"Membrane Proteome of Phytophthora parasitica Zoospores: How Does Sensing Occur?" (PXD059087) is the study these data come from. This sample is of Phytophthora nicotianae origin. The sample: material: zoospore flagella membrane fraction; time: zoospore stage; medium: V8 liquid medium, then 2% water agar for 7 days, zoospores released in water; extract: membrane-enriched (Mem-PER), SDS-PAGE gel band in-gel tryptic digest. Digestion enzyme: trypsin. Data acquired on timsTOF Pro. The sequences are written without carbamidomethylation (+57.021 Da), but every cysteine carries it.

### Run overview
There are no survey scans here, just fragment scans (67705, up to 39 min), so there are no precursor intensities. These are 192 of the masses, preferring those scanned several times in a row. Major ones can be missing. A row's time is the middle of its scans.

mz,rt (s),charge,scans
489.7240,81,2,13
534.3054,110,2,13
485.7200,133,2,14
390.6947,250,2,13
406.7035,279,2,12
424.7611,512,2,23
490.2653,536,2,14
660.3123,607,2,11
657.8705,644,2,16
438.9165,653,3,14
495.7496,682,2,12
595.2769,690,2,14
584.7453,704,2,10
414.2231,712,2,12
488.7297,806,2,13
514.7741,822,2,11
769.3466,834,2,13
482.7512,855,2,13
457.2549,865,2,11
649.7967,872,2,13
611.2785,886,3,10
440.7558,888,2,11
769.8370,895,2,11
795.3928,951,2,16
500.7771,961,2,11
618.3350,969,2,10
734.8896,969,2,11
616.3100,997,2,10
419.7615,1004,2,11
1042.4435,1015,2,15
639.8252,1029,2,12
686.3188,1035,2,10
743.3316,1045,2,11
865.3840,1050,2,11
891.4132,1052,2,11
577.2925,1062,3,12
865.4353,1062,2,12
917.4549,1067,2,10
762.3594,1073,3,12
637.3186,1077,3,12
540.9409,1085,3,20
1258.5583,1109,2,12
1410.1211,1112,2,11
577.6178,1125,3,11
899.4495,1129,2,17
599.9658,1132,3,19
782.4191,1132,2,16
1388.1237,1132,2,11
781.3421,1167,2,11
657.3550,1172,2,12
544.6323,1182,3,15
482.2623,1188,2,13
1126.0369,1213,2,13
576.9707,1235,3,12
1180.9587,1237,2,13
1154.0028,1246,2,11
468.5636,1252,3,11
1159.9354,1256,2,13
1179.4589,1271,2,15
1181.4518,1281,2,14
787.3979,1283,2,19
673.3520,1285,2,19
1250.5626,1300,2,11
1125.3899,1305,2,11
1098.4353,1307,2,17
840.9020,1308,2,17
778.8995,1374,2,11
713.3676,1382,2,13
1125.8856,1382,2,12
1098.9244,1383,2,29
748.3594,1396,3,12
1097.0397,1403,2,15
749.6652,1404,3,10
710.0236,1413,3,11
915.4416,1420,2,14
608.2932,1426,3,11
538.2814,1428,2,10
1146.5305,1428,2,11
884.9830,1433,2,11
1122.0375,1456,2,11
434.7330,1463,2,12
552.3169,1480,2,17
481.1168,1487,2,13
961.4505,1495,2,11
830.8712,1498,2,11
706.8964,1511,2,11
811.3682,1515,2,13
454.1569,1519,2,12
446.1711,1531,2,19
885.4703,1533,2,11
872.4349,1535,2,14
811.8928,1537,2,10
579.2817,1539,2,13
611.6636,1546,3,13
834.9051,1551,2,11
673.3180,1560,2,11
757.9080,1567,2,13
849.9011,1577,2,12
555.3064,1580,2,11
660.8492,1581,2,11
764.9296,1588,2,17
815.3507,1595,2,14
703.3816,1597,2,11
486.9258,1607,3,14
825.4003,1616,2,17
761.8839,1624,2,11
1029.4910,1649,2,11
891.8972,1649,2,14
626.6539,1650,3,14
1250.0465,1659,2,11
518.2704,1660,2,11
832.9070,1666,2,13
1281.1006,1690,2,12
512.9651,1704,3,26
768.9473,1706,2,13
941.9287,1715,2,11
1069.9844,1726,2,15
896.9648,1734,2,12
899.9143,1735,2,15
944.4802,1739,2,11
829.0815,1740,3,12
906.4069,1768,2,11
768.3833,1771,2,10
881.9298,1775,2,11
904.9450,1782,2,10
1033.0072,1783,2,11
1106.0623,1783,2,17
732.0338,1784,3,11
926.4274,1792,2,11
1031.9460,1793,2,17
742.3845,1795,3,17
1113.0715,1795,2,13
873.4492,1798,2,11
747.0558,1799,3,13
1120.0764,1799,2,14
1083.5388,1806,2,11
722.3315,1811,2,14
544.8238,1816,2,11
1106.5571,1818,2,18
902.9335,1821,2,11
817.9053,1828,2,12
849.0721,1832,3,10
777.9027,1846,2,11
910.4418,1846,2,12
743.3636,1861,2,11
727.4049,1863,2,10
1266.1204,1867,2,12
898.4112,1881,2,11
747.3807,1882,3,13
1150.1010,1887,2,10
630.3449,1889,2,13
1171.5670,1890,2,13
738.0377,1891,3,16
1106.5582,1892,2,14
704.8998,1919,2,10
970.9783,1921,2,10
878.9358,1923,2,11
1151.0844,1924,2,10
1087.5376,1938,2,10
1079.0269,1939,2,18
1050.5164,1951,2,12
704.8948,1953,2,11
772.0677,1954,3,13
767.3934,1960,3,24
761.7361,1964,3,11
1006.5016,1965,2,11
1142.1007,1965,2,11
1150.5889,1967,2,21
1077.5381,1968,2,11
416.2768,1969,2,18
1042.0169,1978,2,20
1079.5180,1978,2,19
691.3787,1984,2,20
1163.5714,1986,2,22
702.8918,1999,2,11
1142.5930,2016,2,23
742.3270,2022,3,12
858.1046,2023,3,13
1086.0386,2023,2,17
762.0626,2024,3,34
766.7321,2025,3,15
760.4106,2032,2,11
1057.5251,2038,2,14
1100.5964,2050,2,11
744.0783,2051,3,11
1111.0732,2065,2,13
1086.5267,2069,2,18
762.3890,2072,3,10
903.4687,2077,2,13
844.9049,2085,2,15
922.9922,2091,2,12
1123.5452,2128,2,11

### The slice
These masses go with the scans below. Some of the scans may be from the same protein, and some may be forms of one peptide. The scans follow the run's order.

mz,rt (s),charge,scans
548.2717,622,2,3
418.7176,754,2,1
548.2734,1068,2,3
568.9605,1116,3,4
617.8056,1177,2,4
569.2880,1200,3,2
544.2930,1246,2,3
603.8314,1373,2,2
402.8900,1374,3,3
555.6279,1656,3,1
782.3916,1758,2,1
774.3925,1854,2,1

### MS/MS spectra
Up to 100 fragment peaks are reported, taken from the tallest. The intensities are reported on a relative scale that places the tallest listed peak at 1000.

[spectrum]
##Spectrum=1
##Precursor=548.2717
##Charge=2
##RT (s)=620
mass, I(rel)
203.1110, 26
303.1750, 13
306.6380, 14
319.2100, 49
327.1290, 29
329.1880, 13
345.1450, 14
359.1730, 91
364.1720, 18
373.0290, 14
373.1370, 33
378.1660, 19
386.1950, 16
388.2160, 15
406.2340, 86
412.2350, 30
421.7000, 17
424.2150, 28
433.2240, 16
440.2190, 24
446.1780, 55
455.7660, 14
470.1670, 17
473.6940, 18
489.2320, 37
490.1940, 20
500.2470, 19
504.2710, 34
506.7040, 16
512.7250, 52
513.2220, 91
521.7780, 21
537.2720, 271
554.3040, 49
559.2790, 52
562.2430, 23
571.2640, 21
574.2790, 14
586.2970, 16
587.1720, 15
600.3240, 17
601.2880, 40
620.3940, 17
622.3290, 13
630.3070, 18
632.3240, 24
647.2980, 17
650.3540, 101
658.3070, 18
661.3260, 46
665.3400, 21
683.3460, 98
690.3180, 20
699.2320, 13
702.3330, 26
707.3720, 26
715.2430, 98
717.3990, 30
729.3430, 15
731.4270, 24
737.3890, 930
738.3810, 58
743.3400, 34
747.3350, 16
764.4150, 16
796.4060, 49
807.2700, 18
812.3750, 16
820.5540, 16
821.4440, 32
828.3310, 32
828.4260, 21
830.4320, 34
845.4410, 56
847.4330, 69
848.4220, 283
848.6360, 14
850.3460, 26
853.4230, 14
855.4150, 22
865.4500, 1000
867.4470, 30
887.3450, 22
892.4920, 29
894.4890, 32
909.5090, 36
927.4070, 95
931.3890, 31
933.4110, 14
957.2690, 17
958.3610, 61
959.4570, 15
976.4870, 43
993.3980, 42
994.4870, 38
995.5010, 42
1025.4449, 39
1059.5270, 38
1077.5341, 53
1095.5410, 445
Potential peptides:
#1 TEQSLMSTAK [0.99]
Protein: Sec20 C-terminal domain-containing protein (L914_10018, W2NAR8)
Identified fragments: 388.2160 (y4-H2O), 406.2340 (y4), 424.2150 (y8-H2O^2), 433.2240 (y8^2), 489.2320 (y9-NH3^2), 537.2720 (y5), 559.2790 (b5), 650.3540 (y6), 690.3180 (b6), 737.3890 (y7), 847.4330 (y8-H2O), 848.4220 (y8-NH3), 865.4500 (y8), 976.4870 (y9-H2O), 994.4870 (y9), 1095.5410 (parent)

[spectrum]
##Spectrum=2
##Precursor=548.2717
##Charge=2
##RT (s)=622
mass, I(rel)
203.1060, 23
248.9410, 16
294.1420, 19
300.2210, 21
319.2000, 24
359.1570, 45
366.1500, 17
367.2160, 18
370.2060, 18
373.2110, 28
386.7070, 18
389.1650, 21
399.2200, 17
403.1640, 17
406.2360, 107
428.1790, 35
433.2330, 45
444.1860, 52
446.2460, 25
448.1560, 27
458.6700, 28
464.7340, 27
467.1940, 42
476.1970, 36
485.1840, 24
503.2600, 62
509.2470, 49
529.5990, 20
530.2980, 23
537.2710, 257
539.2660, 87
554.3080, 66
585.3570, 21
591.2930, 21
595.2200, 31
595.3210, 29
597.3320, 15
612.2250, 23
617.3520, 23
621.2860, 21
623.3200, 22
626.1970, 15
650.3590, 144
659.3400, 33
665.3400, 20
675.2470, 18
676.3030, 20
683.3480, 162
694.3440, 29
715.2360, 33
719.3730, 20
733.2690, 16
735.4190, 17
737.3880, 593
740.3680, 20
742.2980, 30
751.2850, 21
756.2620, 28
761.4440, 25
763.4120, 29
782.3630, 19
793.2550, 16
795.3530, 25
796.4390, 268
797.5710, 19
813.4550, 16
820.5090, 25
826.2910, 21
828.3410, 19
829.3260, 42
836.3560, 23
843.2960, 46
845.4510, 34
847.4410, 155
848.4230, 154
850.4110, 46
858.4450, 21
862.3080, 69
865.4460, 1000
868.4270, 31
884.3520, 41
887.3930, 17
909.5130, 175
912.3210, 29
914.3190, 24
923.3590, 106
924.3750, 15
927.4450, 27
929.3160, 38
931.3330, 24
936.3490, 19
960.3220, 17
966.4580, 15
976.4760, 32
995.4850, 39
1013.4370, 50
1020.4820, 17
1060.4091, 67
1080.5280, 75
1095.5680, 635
Same precursor as scan 1 and at about the same time. Recurring here: scan 1's y4, y5, y6, y7, y8 and y8^2.
Potential peptides:
#1 TEQSLMSTAK [0.99]
Protein: Sec20 C-terminal domain-containing protein (L914_10018, W2NAR8)
Identified fragments: 203.1060 (a2), 319.2000 (y3), 359.1570 (b3), 406.2360 (y4), 428.1790 (b4-H2O), 433.2330 (y8^2), 537.2710 (y5), 539.2660 (parent-H2O^2), 650.3590 (y6), 719.3730 (y7-H2O), 737.3880 (y7), 847.4410 (y8-H2O), 848.4230 (y8-NH3), 865.4460 (y8), 976.4760 (y9-H2O)

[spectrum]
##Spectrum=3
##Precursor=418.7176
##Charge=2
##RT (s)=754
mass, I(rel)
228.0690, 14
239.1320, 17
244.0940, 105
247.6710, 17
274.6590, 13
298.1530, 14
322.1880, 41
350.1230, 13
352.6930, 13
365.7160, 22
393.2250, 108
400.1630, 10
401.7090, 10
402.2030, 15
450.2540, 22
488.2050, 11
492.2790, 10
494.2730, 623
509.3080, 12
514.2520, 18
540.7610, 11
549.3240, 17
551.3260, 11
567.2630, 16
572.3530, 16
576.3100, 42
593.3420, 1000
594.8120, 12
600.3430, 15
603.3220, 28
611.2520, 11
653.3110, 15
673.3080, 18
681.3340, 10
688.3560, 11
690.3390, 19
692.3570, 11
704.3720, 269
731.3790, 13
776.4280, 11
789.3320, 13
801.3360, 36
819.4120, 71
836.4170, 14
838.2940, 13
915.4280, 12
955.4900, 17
Potential peptides:
#1 DQVTAFR [0.99]
Protein: Sec20 C-terminal domain-containing protein (L914_10018, W2NAR8)
Identified fragments: 244.0940 (b2), 322.1880 (y2), 352.6930 (y6-NH3^2), 393.2250 (y3), 494.2730 (y4), 576.3100 (y5-NH3), 593.3420 (y5), 704.3720 (y6-NH3)

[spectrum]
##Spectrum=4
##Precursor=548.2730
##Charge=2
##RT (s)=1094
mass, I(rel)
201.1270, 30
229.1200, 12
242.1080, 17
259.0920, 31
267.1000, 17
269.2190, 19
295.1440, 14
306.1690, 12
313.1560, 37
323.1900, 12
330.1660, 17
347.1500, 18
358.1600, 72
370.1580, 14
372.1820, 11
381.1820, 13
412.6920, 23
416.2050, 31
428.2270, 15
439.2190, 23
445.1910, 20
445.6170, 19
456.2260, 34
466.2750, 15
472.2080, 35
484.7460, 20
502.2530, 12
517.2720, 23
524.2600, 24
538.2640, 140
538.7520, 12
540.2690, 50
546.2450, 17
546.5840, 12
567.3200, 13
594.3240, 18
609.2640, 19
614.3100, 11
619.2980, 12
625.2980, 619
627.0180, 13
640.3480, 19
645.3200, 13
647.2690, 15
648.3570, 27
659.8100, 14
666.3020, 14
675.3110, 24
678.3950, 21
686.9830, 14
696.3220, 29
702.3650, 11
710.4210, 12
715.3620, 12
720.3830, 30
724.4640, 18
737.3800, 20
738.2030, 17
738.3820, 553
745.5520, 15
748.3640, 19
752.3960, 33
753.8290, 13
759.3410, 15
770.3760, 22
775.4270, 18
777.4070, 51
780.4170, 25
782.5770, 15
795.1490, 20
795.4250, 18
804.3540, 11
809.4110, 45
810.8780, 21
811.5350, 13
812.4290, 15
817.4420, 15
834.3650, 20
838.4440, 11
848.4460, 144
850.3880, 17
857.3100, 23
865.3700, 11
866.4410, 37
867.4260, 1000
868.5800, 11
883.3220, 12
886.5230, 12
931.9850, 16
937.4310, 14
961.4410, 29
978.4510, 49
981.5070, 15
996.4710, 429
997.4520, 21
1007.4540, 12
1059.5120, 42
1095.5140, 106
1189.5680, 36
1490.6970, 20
Potential peptides:
#1 VEELSSEFR [0.99]
Protein: Sec20 C-terminal domain-containing protein (L914_10018, W2NAR8)
Identified fragments: 201.1270 (a2), 229.1200 (b2), 259.0920 (internal EE), 313.1560 (y5^2), 330.1660 (a3), 358.1600 (b3), 372.1820 (internal EEL), 538.2640 (y4), 540.2690 (b5-H2O), 625.2980 (y5), 645.3200 (b6), 738.3820 (y6), 867.4260 (y7), 978.4510 (y8-H2O), 996.4710 (y8)

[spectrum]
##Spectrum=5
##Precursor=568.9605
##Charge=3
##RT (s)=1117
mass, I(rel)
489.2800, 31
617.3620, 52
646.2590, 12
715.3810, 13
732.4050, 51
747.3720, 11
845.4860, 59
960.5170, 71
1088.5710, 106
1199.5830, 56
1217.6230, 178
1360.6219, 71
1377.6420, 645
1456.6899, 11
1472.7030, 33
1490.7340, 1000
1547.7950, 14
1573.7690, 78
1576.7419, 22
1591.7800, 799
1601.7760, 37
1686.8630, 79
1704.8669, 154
Potential peptides:
#1 ITLCEQDLDKNTVR [0.99]
Protein: Uncharacterized protein (L914_16212, W2MLH1)
Identified fragments: 489.2800 (y4), 715.3810 (y6-NH3), 732.4050 (y6), 845.4860 (y7), 960.5170 (y8), 1088.5710 (y9), 1199.5830 (b10-NH3), 1217.6230 (y10), 1360.6219 (y11-NH3), 1377.6420 (y11), 1472.7030 (y12-H2O), 1490.7340 (y12), 1573.7690 (y13-H2O), 1591.7800 (y13), 1704.8669 (parent)

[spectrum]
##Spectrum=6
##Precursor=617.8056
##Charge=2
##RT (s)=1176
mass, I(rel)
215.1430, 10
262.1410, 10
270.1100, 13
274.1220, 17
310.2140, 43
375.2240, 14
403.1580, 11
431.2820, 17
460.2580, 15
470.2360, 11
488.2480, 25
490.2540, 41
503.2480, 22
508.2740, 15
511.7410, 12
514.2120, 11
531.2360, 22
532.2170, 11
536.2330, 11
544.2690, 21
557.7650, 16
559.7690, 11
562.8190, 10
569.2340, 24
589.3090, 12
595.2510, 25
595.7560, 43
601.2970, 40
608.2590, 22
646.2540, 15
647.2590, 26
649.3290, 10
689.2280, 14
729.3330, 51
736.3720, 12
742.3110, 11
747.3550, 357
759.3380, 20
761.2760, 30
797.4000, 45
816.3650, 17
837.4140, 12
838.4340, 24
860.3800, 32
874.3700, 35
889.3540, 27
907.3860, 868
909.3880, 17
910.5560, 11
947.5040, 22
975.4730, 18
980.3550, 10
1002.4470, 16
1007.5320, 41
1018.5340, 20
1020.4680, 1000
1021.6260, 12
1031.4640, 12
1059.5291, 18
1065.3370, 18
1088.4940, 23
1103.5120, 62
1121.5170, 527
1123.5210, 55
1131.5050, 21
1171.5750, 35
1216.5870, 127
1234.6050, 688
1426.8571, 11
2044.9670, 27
Compared with scan 5, the neutral mass is about 470.26 Da lighter. Shifted by that mass: that scan's y6 to 262.1410 (y2 here), y7 to 375.2240 (y3 here), y8 to 490.2540 (y4 here), y10 to 747.3550 (y6 here), y11 to 907.3860 (y7 here).
Potential peptides:
#1 ITLCEQDLDK [0.99]
Protein: Uncharacterized protein (L914_16212, W2MLH1)
Identified fragments: 215.1430 (b2), 262.1410 (y2), 274.1220 (internal LC), 310.2140 (b3-H2O), 375.2240 (y3), 460.2580 (a4), 488.2480 (b4), 490.2540 (y4), 747.3550 (y6), 860.3800 (b7), 907.3860 (y7), 1002.4470 (y8-H2O), 1020.4680 (y8), 1088.4940 (b9), 1103.5120 (y9-H2O), 1121.5170 (y9), 1234.6050 (parent)

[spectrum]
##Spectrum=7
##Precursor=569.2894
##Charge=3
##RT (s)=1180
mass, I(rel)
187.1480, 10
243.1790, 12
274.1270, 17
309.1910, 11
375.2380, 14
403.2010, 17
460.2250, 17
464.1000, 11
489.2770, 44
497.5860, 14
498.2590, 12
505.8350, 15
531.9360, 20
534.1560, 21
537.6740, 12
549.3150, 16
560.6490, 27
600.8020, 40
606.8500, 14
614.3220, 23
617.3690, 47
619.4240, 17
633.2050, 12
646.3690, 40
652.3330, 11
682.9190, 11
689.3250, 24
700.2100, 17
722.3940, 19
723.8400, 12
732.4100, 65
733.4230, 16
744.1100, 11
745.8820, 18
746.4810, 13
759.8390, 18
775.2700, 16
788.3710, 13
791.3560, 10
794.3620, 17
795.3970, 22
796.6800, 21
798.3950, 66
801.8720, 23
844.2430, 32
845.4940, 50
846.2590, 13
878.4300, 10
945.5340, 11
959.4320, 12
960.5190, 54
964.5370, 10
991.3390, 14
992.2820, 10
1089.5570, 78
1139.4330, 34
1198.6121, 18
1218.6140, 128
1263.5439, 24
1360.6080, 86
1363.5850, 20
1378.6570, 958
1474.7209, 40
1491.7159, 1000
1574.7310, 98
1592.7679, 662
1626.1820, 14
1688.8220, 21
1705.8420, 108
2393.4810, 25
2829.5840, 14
Relative to scan 5, the neutral mass is about 0.99 Da heavier. Shared peaks include that scan's y4, y6, y7 and y8. Moved by the same mass: that scan's y9 to 1089.5570, y10 to 1218.6140, y11 to 1378.6570, y12 to 1491.7159, y13 to 1592.7679.
Potential peptides:
#1 ITLCEQ[Deamidated]DLDKNTVR [0.95]
Protein: Uncharacterized protein (L914_16212, W2MLH1)
Identified fragments: 187.1480 (a2), 309.1910 (y5^2), 375.2380 (y3), 489.2770 (y4), 534.1560 (internal CEQ[Deamidated]D), 600.8020 (y10-H2O^2), 617.3690 (y5), 732.4100 (y6), 788.3710 (y13-NH3^2), 845.4940 (y7), 960.5190 (y8), 1089.5570 (y9), 1218.6140 (y10), 1360.6080 (y11-H2O), 1378.6570 (y11), 1474.7209 (y12-NH3), 1491.7159 (y12), 1574.7310 (y13-H2O), 1592.7679 (y13), 1705.8420 (parent)

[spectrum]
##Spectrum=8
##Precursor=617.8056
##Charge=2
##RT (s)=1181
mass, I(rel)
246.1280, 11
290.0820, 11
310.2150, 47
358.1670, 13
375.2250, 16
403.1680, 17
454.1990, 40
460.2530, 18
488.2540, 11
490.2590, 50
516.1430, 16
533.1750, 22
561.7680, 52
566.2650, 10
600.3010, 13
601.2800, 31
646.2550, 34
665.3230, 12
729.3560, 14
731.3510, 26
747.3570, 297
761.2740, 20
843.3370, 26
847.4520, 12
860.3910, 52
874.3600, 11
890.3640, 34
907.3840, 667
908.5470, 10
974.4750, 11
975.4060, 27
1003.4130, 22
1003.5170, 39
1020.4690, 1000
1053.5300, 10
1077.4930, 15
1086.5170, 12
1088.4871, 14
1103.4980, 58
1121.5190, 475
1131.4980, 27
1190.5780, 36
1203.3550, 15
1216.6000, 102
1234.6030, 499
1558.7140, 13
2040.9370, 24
The same precursor as scan 6 and at about the same time. Recurring here: that scan's b7, b9, y3, y4, y6, y7, y8 and y9.
Potential peptides:
#1 ITLCEQDLDK [0.99]
Protein: Uncharacterized protein (L914_16212, W2MLH1)
Identified fragments: 290.0820 (internal CE), 310.2150 (b3-H2O), 375.2250 (y3), 403.1680 (internal LCE), 454.1990 (y7^2), 488.2540 (b4), 490.2590 (y4), 600.3010 (y5-H2O), 601.2800 (y5-NH3), 747.3570 (y6), 860.3910 (b7), 890.3640 (y7-NH3), 907.3840 (y7), 1020.4690 (y8), 1088.4871 (b9), 1103.4980 (y9-H2O), 1121.5190 (y9), 1234.6030 (parent)

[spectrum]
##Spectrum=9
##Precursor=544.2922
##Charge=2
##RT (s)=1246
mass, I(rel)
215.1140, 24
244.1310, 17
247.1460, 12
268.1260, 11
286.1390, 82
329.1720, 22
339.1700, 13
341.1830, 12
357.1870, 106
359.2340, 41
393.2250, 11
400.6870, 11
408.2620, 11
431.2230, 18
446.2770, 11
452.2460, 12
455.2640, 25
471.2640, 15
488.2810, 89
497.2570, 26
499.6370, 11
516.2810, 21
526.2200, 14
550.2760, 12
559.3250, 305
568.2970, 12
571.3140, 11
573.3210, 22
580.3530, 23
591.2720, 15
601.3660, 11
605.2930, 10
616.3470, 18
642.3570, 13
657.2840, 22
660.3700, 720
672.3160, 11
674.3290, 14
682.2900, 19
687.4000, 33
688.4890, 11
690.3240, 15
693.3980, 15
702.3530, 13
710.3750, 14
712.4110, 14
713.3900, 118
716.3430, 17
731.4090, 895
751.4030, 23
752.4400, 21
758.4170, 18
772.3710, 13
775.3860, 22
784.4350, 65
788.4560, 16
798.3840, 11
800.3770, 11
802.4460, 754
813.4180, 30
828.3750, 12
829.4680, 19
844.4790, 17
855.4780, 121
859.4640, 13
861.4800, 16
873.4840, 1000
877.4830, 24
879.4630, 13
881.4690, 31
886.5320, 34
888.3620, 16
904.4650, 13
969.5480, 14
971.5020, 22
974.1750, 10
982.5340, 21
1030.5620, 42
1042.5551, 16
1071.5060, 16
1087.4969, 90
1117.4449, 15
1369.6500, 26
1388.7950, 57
Potential peptides:
#1 DVAAATAEALR [0.99]
Protein: Sec20 C-terminal domain-containing protein (L914_10018, W2NAR8)
Identified fragments: 244.1310 (internal AAT), 268.1260 (b3-H2O), 286.1390 (b3), 339.1700 (b4-H2O), 359.2340 (y3), 471.2640 (y4-NH3), 488.2810 (y4), 559.3250 (y5), 642.3570 (y6-H2O), 660.3700 (y6), 713.3900 (y7-H2O), 731.4090 (y7), 784.4350 (y8-H2O), 800.3770 (b9), 802.4460 (y8), 855.4780 (y9-H2O), 873.4840 (y9)

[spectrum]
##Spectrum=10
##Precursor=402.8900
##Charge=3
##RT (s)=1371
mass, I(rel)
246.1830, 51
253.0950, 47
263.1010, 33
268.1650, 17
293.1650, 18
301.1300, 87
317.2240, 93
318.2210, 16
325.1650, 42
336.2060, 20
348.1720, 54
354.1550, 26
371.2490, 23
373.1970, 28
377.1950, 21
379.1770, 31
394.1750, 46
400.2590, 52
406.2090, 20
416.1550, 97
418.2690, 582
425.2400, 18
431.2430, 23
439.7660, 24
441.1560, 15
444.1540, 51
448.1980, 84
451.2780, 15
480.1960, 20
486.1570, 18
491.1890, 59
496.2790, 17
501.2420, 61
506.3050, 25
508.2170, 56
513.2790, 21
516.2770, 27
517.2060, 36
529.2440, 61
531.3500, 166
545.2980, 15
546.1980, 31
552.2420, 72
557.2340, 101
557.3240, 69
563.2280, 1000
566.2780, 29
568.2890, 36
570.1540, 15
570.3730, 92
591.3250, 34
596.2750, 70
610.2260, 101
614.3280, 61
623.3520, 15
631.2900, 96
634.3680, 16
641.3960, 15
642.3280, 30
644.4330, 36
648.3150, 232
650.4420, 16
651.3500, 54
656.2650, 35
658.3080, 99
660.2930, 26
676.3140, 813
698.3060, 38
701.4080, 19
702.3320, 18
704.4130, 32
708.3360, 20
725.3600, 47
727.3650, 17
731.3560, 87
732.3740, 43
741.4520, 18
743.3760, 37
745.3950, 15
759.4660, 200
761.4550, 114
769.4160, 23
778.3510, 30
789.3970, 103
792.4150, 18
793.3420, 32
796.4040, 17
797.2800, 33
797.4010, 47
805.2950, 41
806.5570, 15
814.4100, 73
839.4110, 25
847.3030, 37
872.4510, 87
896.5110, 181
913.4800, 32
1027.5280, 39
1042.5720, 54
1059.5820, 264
Potential peptides:
#1 FYHDLITAVK [0.99]
Protein: Uncharacterized protein (L914_16212, W2MLH1)
Identified fragments: 246.1830 (y2), 253.0950 (internal HD), 301.1300 (internal YH), 317.2240 (y3), 400.2590 (y4-H2O), 418.2690 (y4), 439.7660 (y8-H2O^2), 448.1980 (b3), 529.2440 (internal YHDL), 531.3500 (y5), 563.2280 (b4), 644.4330 (y6), 648.3150 (a5), 658.3080 (b5-H2O), 676.3140 (b5), 741.4520 (y7-H2O), 759.4660 (y7), 789.3970 (b6), 872.4510 (b7-H2O), 896.5110 (y8), 1042.5720 (y9-NH3), 1059.5820 (y9)

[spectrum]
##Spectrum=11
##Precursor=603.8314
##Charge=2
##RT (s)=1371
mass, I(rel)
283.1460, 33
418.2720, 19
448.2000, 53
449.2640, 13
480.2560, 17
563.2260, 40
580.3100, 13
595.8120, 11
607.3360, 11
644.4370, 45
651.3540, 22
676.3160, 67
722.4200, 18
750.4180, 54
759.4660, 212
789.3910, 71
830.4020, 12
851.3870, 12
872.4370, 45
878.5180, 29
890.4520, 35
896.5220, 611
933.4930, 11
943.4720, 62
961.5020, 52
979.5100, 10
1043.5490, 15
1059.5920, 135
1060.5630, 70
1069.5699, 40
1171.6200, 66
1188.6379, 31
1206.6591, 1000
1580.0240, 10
The same neutral mass as scan 10, at another charge and at about the same time. Shared peaks include that scan's b4, b5, b6, y4, y6, y7, y8 and y9.
Potential peptides:
#1 FYHDLITAVK [0.99]
Protein: Uncharacterized protein (L914_16212, W2MLH1)
Identified fragments: 283.1460 (a2), 418.2720 (y4), 448.2000 (b3), 563.2260 (b4), 644.4370 (y6), 676.3160 (b5), 759.4660 (y7), 789.3910 (b6), 872.4370 (b7-H2O), 878.5180 (y8-H2O), 890.4520 (b7), 896.5220 (y8), 933.4930 (a8), 943.4720 (b8-H2O), 961.5020 (b8), 1059.5920 (y9), 1060.5630 (b9), 1206.6591 (parent)

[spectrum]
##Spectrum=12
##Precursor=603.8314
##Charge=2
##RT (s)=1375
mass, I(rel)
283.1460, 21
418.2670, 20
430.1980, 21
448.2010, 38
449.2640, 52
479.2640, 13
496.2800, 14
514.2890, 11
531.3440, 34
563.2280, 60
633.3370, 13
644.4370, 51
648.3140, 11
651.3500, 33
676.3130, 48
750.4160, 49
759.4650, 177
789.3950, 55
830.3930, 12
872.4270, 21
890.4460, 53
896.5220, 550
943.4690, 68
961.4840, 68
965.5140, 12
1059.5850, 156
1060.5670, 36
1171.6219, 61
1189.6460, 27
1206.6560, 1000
The same precursor as scan 11 and at about the same time. Shared peaks include scan 11's b6, b7, b8, y4, y6, y7, y8 and y9.
Potential peptides:
#1 FYHDLITAVK [0.99]
Protein: Uncharacterized protein (L914_16212, W2MLH1)
Identified fragments: 283.1460 (a2), 418.2670 (y4), 448.2010 (b3), 479.2640 (internal HDLI), 563.2280 (b4), 644.4370 (y6), 648.3140 (a5), 676.3130 (b5), 759.4650 (y7), 789.3950 (b6), 872.4270 (b7-H2O), 890.4460 (b7), 896.5220 (y8), 943.4690 (b8-H2O), 961.4840 (b8), 1059.5850 (y9), 1206.6560 (parent)

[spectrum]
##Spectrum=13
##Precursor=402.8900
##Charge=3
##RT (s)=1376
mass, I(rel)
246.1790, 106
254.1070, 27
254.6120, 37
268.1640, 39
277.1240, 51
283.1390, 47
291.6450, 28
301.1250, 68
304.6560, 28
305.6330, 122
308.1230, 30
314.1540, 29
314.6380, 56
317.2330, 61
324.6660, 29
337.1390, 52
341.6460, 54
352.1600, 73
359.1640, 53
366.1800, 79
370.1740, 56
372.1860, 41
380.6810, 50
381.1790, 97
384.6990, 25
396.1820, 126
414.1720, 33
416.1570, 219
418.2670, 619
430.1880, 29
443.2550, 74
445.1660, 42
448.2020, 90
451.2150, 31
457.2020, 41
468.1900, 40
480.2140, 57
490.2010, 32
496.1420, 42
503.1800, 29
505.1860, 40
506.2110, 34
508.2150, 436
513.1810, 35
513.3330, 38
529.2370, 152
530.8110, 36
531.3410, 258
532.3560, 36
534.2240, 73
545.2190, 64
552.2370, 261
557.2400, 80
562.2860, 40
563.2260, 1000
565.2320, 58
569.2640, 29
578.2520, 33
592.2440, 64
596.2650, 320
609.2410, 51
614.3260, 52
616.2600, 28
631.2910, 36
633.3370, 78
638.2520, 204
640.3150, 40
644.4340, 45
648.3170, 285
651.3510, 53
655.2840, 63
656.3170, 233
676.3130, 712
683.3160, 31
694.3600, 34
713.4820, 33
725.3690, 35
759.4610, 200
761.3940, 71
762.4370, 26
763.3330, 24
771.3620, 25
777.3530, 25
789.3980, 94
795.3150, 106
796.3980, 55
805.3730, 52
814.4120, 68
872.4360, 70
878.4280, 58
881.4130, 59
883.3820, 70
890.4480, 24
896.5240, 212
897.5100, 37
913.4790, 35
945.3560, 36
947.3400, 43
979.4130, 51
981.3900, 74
The same precursor as scan 10 and at about the same time. Recurring here: scan 10's b5, b6, y2, y4, y5, y6, y7 and y8.
Potential peptides:
#1 FYHDLITAVK [0.99]
Protein: Uncharacterized protein (L914_16212, W2MLH1)
Identified fragments: 246.1790 (y2), 283.1390 (a2), 366.1800 (internal HDL), 416.1570 (internal YHD), 418.2670 (y4), 430.1880 (b3-H2O), 448.2020 (b3), 513.3330 (y5-H2O), 531.3410 (y5), 545.2190 (b4-H2O), 563.2260 (b4), 644.4340 (y6), 648.3170 (a5), 676.3130 (b5), 759.4610 (y7), 789.3980 (b6), 872.4360 (b7-H2O), 890.4480 (b7), 896.5240 (y8)

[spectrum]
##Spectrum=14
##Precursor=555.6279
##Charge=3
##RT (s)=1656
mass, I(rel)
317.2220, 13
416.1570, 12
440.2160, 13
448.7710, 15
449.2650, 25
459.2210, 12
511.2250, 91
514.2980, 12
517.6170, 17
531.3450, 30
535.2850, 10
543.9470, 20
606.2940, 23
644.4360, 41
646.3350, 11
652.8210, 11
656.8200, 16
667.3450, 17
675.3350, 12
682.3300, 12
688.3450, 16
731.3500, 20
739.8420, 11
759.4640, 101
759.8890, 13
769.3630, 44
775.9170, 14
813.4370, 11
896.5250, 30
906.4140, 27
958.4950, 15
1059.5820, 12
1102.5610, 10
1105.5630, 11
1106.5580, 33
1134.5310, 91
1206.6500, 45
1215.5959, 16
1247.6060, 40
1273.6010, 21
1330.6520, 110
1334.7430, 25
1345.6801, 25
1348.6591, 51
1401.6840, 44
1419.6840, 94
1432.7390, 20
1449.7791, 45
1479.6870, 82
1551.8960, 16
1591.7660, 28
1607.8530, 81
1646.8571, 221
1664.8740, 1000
Compared with scan 11, this peptide measures about 458.21 Da heavier. Recurring here: scan 11's y6, y7, y8 and y9. Shifted by that mass: that scan's b3 to 906.4140 (b8 here), b5 to 1134.5310 (b10 here), b6 to 1247.6060 (b11 here), b7 to 1348.6591 (b12 here).
Potential peptides:
#1 GGTDKFYHDLITAVK [0.99]
Protein: Uncharacterized protein (L914_16212, W2MLH1)
Identified fragments: 317.2220 (y3), 416.1570 (internal YHD), 448.7710 (y8^2), 459.2210 (b5), 511.2250 (b9^2), 517.6170 (y13^3), 531.3450 (y5), 606.2940 (b6), 644.4360 (y6), 759.4640 (y7), 759.8890 (b14^2), 769.3630 (b7), 775.9170 (y13^2), 896.5250 (y8), 906.4140 (b8), 1059.5820 (y9), 1134.5310 (b10), 1206.6500 (y10), 1247.6060 (b11), 1330.6520 (b12-H2O), 1334.7430 (y11), 1348.6591 (b12), 1401.6840 (b13-H2O), 1419.6840 (b13), 1432.7390 (y12-NH3), 1449.7791 (y12), 1607.8530 (y14), 1664.8740 (parent)

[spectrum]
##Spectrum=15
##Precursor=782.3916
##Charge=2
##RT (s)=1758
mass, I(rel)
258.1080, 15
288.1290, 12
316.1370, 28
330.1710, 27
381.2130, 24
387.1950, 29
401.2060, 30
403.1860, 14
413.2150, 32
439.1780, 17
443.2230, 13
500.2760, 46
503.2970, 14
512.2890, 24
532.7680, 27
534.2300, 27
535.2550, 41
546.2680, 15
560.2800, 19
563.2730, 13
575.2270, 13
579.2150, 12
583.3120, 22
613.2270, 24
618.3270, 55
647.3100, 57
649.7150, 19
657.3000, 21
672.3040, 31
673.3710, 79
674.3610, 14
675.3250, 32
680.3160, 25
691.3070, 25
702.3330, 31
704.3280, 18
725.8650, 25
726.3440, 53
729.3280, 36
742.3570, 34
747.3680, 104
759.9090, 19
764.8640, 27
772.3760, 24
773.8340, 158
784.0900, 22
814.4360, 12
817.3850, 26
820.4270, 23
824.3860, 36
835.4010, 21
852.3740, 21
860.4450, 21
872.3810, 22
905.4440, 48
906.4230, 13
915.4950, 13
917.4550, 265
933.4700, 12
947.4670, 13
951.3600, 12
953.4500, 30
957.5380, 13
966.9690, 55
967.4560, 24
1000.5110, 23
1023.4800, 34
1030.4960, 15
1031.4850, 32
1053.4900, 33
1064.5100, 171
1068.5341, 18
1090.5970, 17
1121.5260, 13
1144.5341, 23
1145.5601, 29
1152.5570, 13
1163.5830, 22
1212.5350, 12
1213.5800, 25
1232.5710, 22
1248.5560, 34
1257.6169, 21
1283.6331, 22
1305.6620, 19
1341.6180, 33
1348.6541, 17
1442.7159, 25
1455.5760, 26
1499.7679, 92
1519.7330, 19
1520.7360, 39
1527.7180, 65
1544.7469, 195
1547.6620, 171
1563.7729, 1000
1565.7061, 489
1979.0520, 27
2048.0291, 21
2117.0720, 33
Potential peptides:
#1 ITDAVM[Oxidation]GIEDSLQR [0.99]
Protein: Sec20 C-terminal domain-containing protein (L914_10018, W2NAR8)
Identified fragments: 330.1710 (b3), 401.2060 (b4), 500.2760 (b5), 503.2970 (y4), 532.7680 (y9^2), 583.3120 (b6-CH4SO), 618.3270 (y5), 647.3100 (b6), 675.3250 (y12^2), 704.3280 (b7), 747.3680 (y6), 860.4450 (y7), 1000.5110 (y9-CH4SO), 1064.5100 (y9), 1145.5601 (y10-H2O), 1163.5830 (y10), 1563.7729 (parent)

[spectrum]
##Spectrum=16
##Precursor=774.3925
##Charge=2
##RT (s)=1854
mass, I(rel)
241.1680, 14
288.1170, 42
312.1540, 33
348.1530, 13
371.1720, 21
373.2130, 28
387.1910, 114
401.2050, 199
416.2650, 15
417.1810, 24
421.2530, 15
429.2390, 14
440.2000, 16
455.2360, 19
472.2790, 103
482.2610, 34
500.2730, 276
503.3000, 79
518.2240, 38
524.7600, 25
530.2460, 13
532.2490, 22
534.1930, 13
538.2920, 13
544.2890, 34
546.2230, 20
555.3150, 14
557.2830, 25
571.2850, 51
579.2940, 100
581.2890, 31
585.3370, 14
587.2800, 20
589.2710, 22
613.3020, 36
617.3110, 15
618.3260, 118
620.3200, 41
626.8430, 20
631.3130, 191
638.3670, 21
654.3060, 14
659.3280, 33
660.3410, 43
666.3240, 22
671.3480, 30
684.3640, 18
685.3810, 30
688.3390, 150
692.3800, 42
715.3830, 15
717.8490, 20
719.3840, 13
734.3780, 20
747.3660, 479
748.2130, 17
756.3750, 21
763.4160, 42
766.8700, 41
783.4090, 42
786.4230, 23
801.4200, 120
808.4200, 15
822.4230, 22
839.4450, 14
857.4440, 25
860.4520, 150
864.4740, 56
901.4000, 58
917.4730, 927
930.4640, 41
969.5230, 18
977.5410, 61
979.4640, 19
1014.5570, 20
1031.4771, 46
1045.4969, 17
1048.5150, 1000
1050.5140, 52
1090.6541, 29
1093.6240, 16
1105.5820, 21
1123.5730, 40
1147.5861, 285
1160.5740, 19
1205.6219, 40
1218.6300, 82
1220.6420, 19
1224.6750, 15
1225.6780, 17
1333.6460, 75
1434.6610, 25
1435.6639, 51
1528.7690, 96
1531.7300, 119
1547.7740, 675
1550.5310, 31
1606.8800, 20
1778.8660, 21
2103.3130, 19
Against scan 15, this peptide measures about 16.00 Da lighter. The peaks in common include that scan's b4, b5, y4, y5, y6 and y7. Moved by the same mass, divided by the ion's charge: scan 15's b6 to 631.3130, b7 to 688.3390, y9 to 1048.5150, y9^2 to 524.7600, y10 to 1147.5861.
Potential peptides:
#1 ITDAVMGIEDSLQR [0.99]
Protein: Sec20 C-terminal domain-containing protein (L914_10018, W2NAR8)
Identified fragments: 312.1540 (b3-H2O), 373.2130 (a4), 387.1910 (internal TDAV), 401.2050 (b4), 416.2650 (y3), 417.1810 (internal DAVM), 472.2790 (a5), 482.2610 (b5-H2O), 500.2730 (b5), 503.3000 (y4), 524.7600 (y9^2), 613.3020 (b6-H2O), 618.3260 (y5), 631.3130 (b6), 660.3410 (a7), 688.3390 (b7), 717.8490 (y13^2), 747.3660 (y6), 783.4090 (b8-H2O), 801.4200 (b8), 860.4520 (y7), 917.4730 (y8), 930.4640 (b9), 1031.4771 (y9-NH3), 1045.4969 (b10), 1048.5150 (y9), 1147.5861 (y10), 1218.6300 (y11), 1333.6460 (y12), 1547.7740 (parent)

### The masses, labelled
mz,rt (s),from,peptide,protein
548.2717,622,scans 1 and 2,TEQSLMSTAK,Sec20 C-terminal domain-containing protein (W2NAR8)
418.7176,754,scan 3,DQVTAFR,Sec20 C-terminal domain-containing protein (W2NAR8)
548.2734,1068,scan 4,VEELSSEFR,Sec20 C-terminal domain-containing protein (W2NAR8)
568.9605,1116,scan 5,ITLCEQDLDKNTVR,Uncharacterized protein (W2MLH1)
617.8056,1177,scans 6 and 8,ITLCEQDLDK,Uncharacterized protein (W2MLH1)
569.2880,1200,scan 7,ITLCEQ[Deamidated]DLDKNTVR,Uncharacterized protein (W2MLH1)
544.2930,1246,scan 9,DVAAATAEALR,Sec20 C-terminal domain-containing protein (W2NAR8)
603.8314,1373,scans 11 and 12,FYHDLITAVK,Uncharacterized protein (W2MLH1)
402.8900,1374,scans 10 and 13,FYHDLITAVK,Uncharacterized protein (W2MLH1)
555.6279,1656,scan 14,GGTDKFYHDLITAVK,Uncharacterized protein (W2MLH1)
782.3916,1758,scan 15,ITDAVM[Oxidation]GIEDSLQR,Sec20 C-terminal domain-containing protein (W2NAR8)
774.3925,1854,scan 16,ITDAVMGIEDSLQR,Sec20 C-terminal domain-containing protein (W2NAR8)

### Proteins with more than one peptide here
- Scans 1, 2, 3, 4, 9, 15 and 16: 5 peptides of Sec20 C-terminal domain-containing protein (L914_10018, W2NAR8). These scans cover residues 64-70, 80-88, 133-142, 149-159 and 168-181 of its 254 residues.
- Scans 5, 6, 7, 8, 10, 11, 12, 13 and 14: 4 peptides of Uncharacterized protein (L914_16212, W2MLH1). These scans cover residues 99-127 of its 854 residues.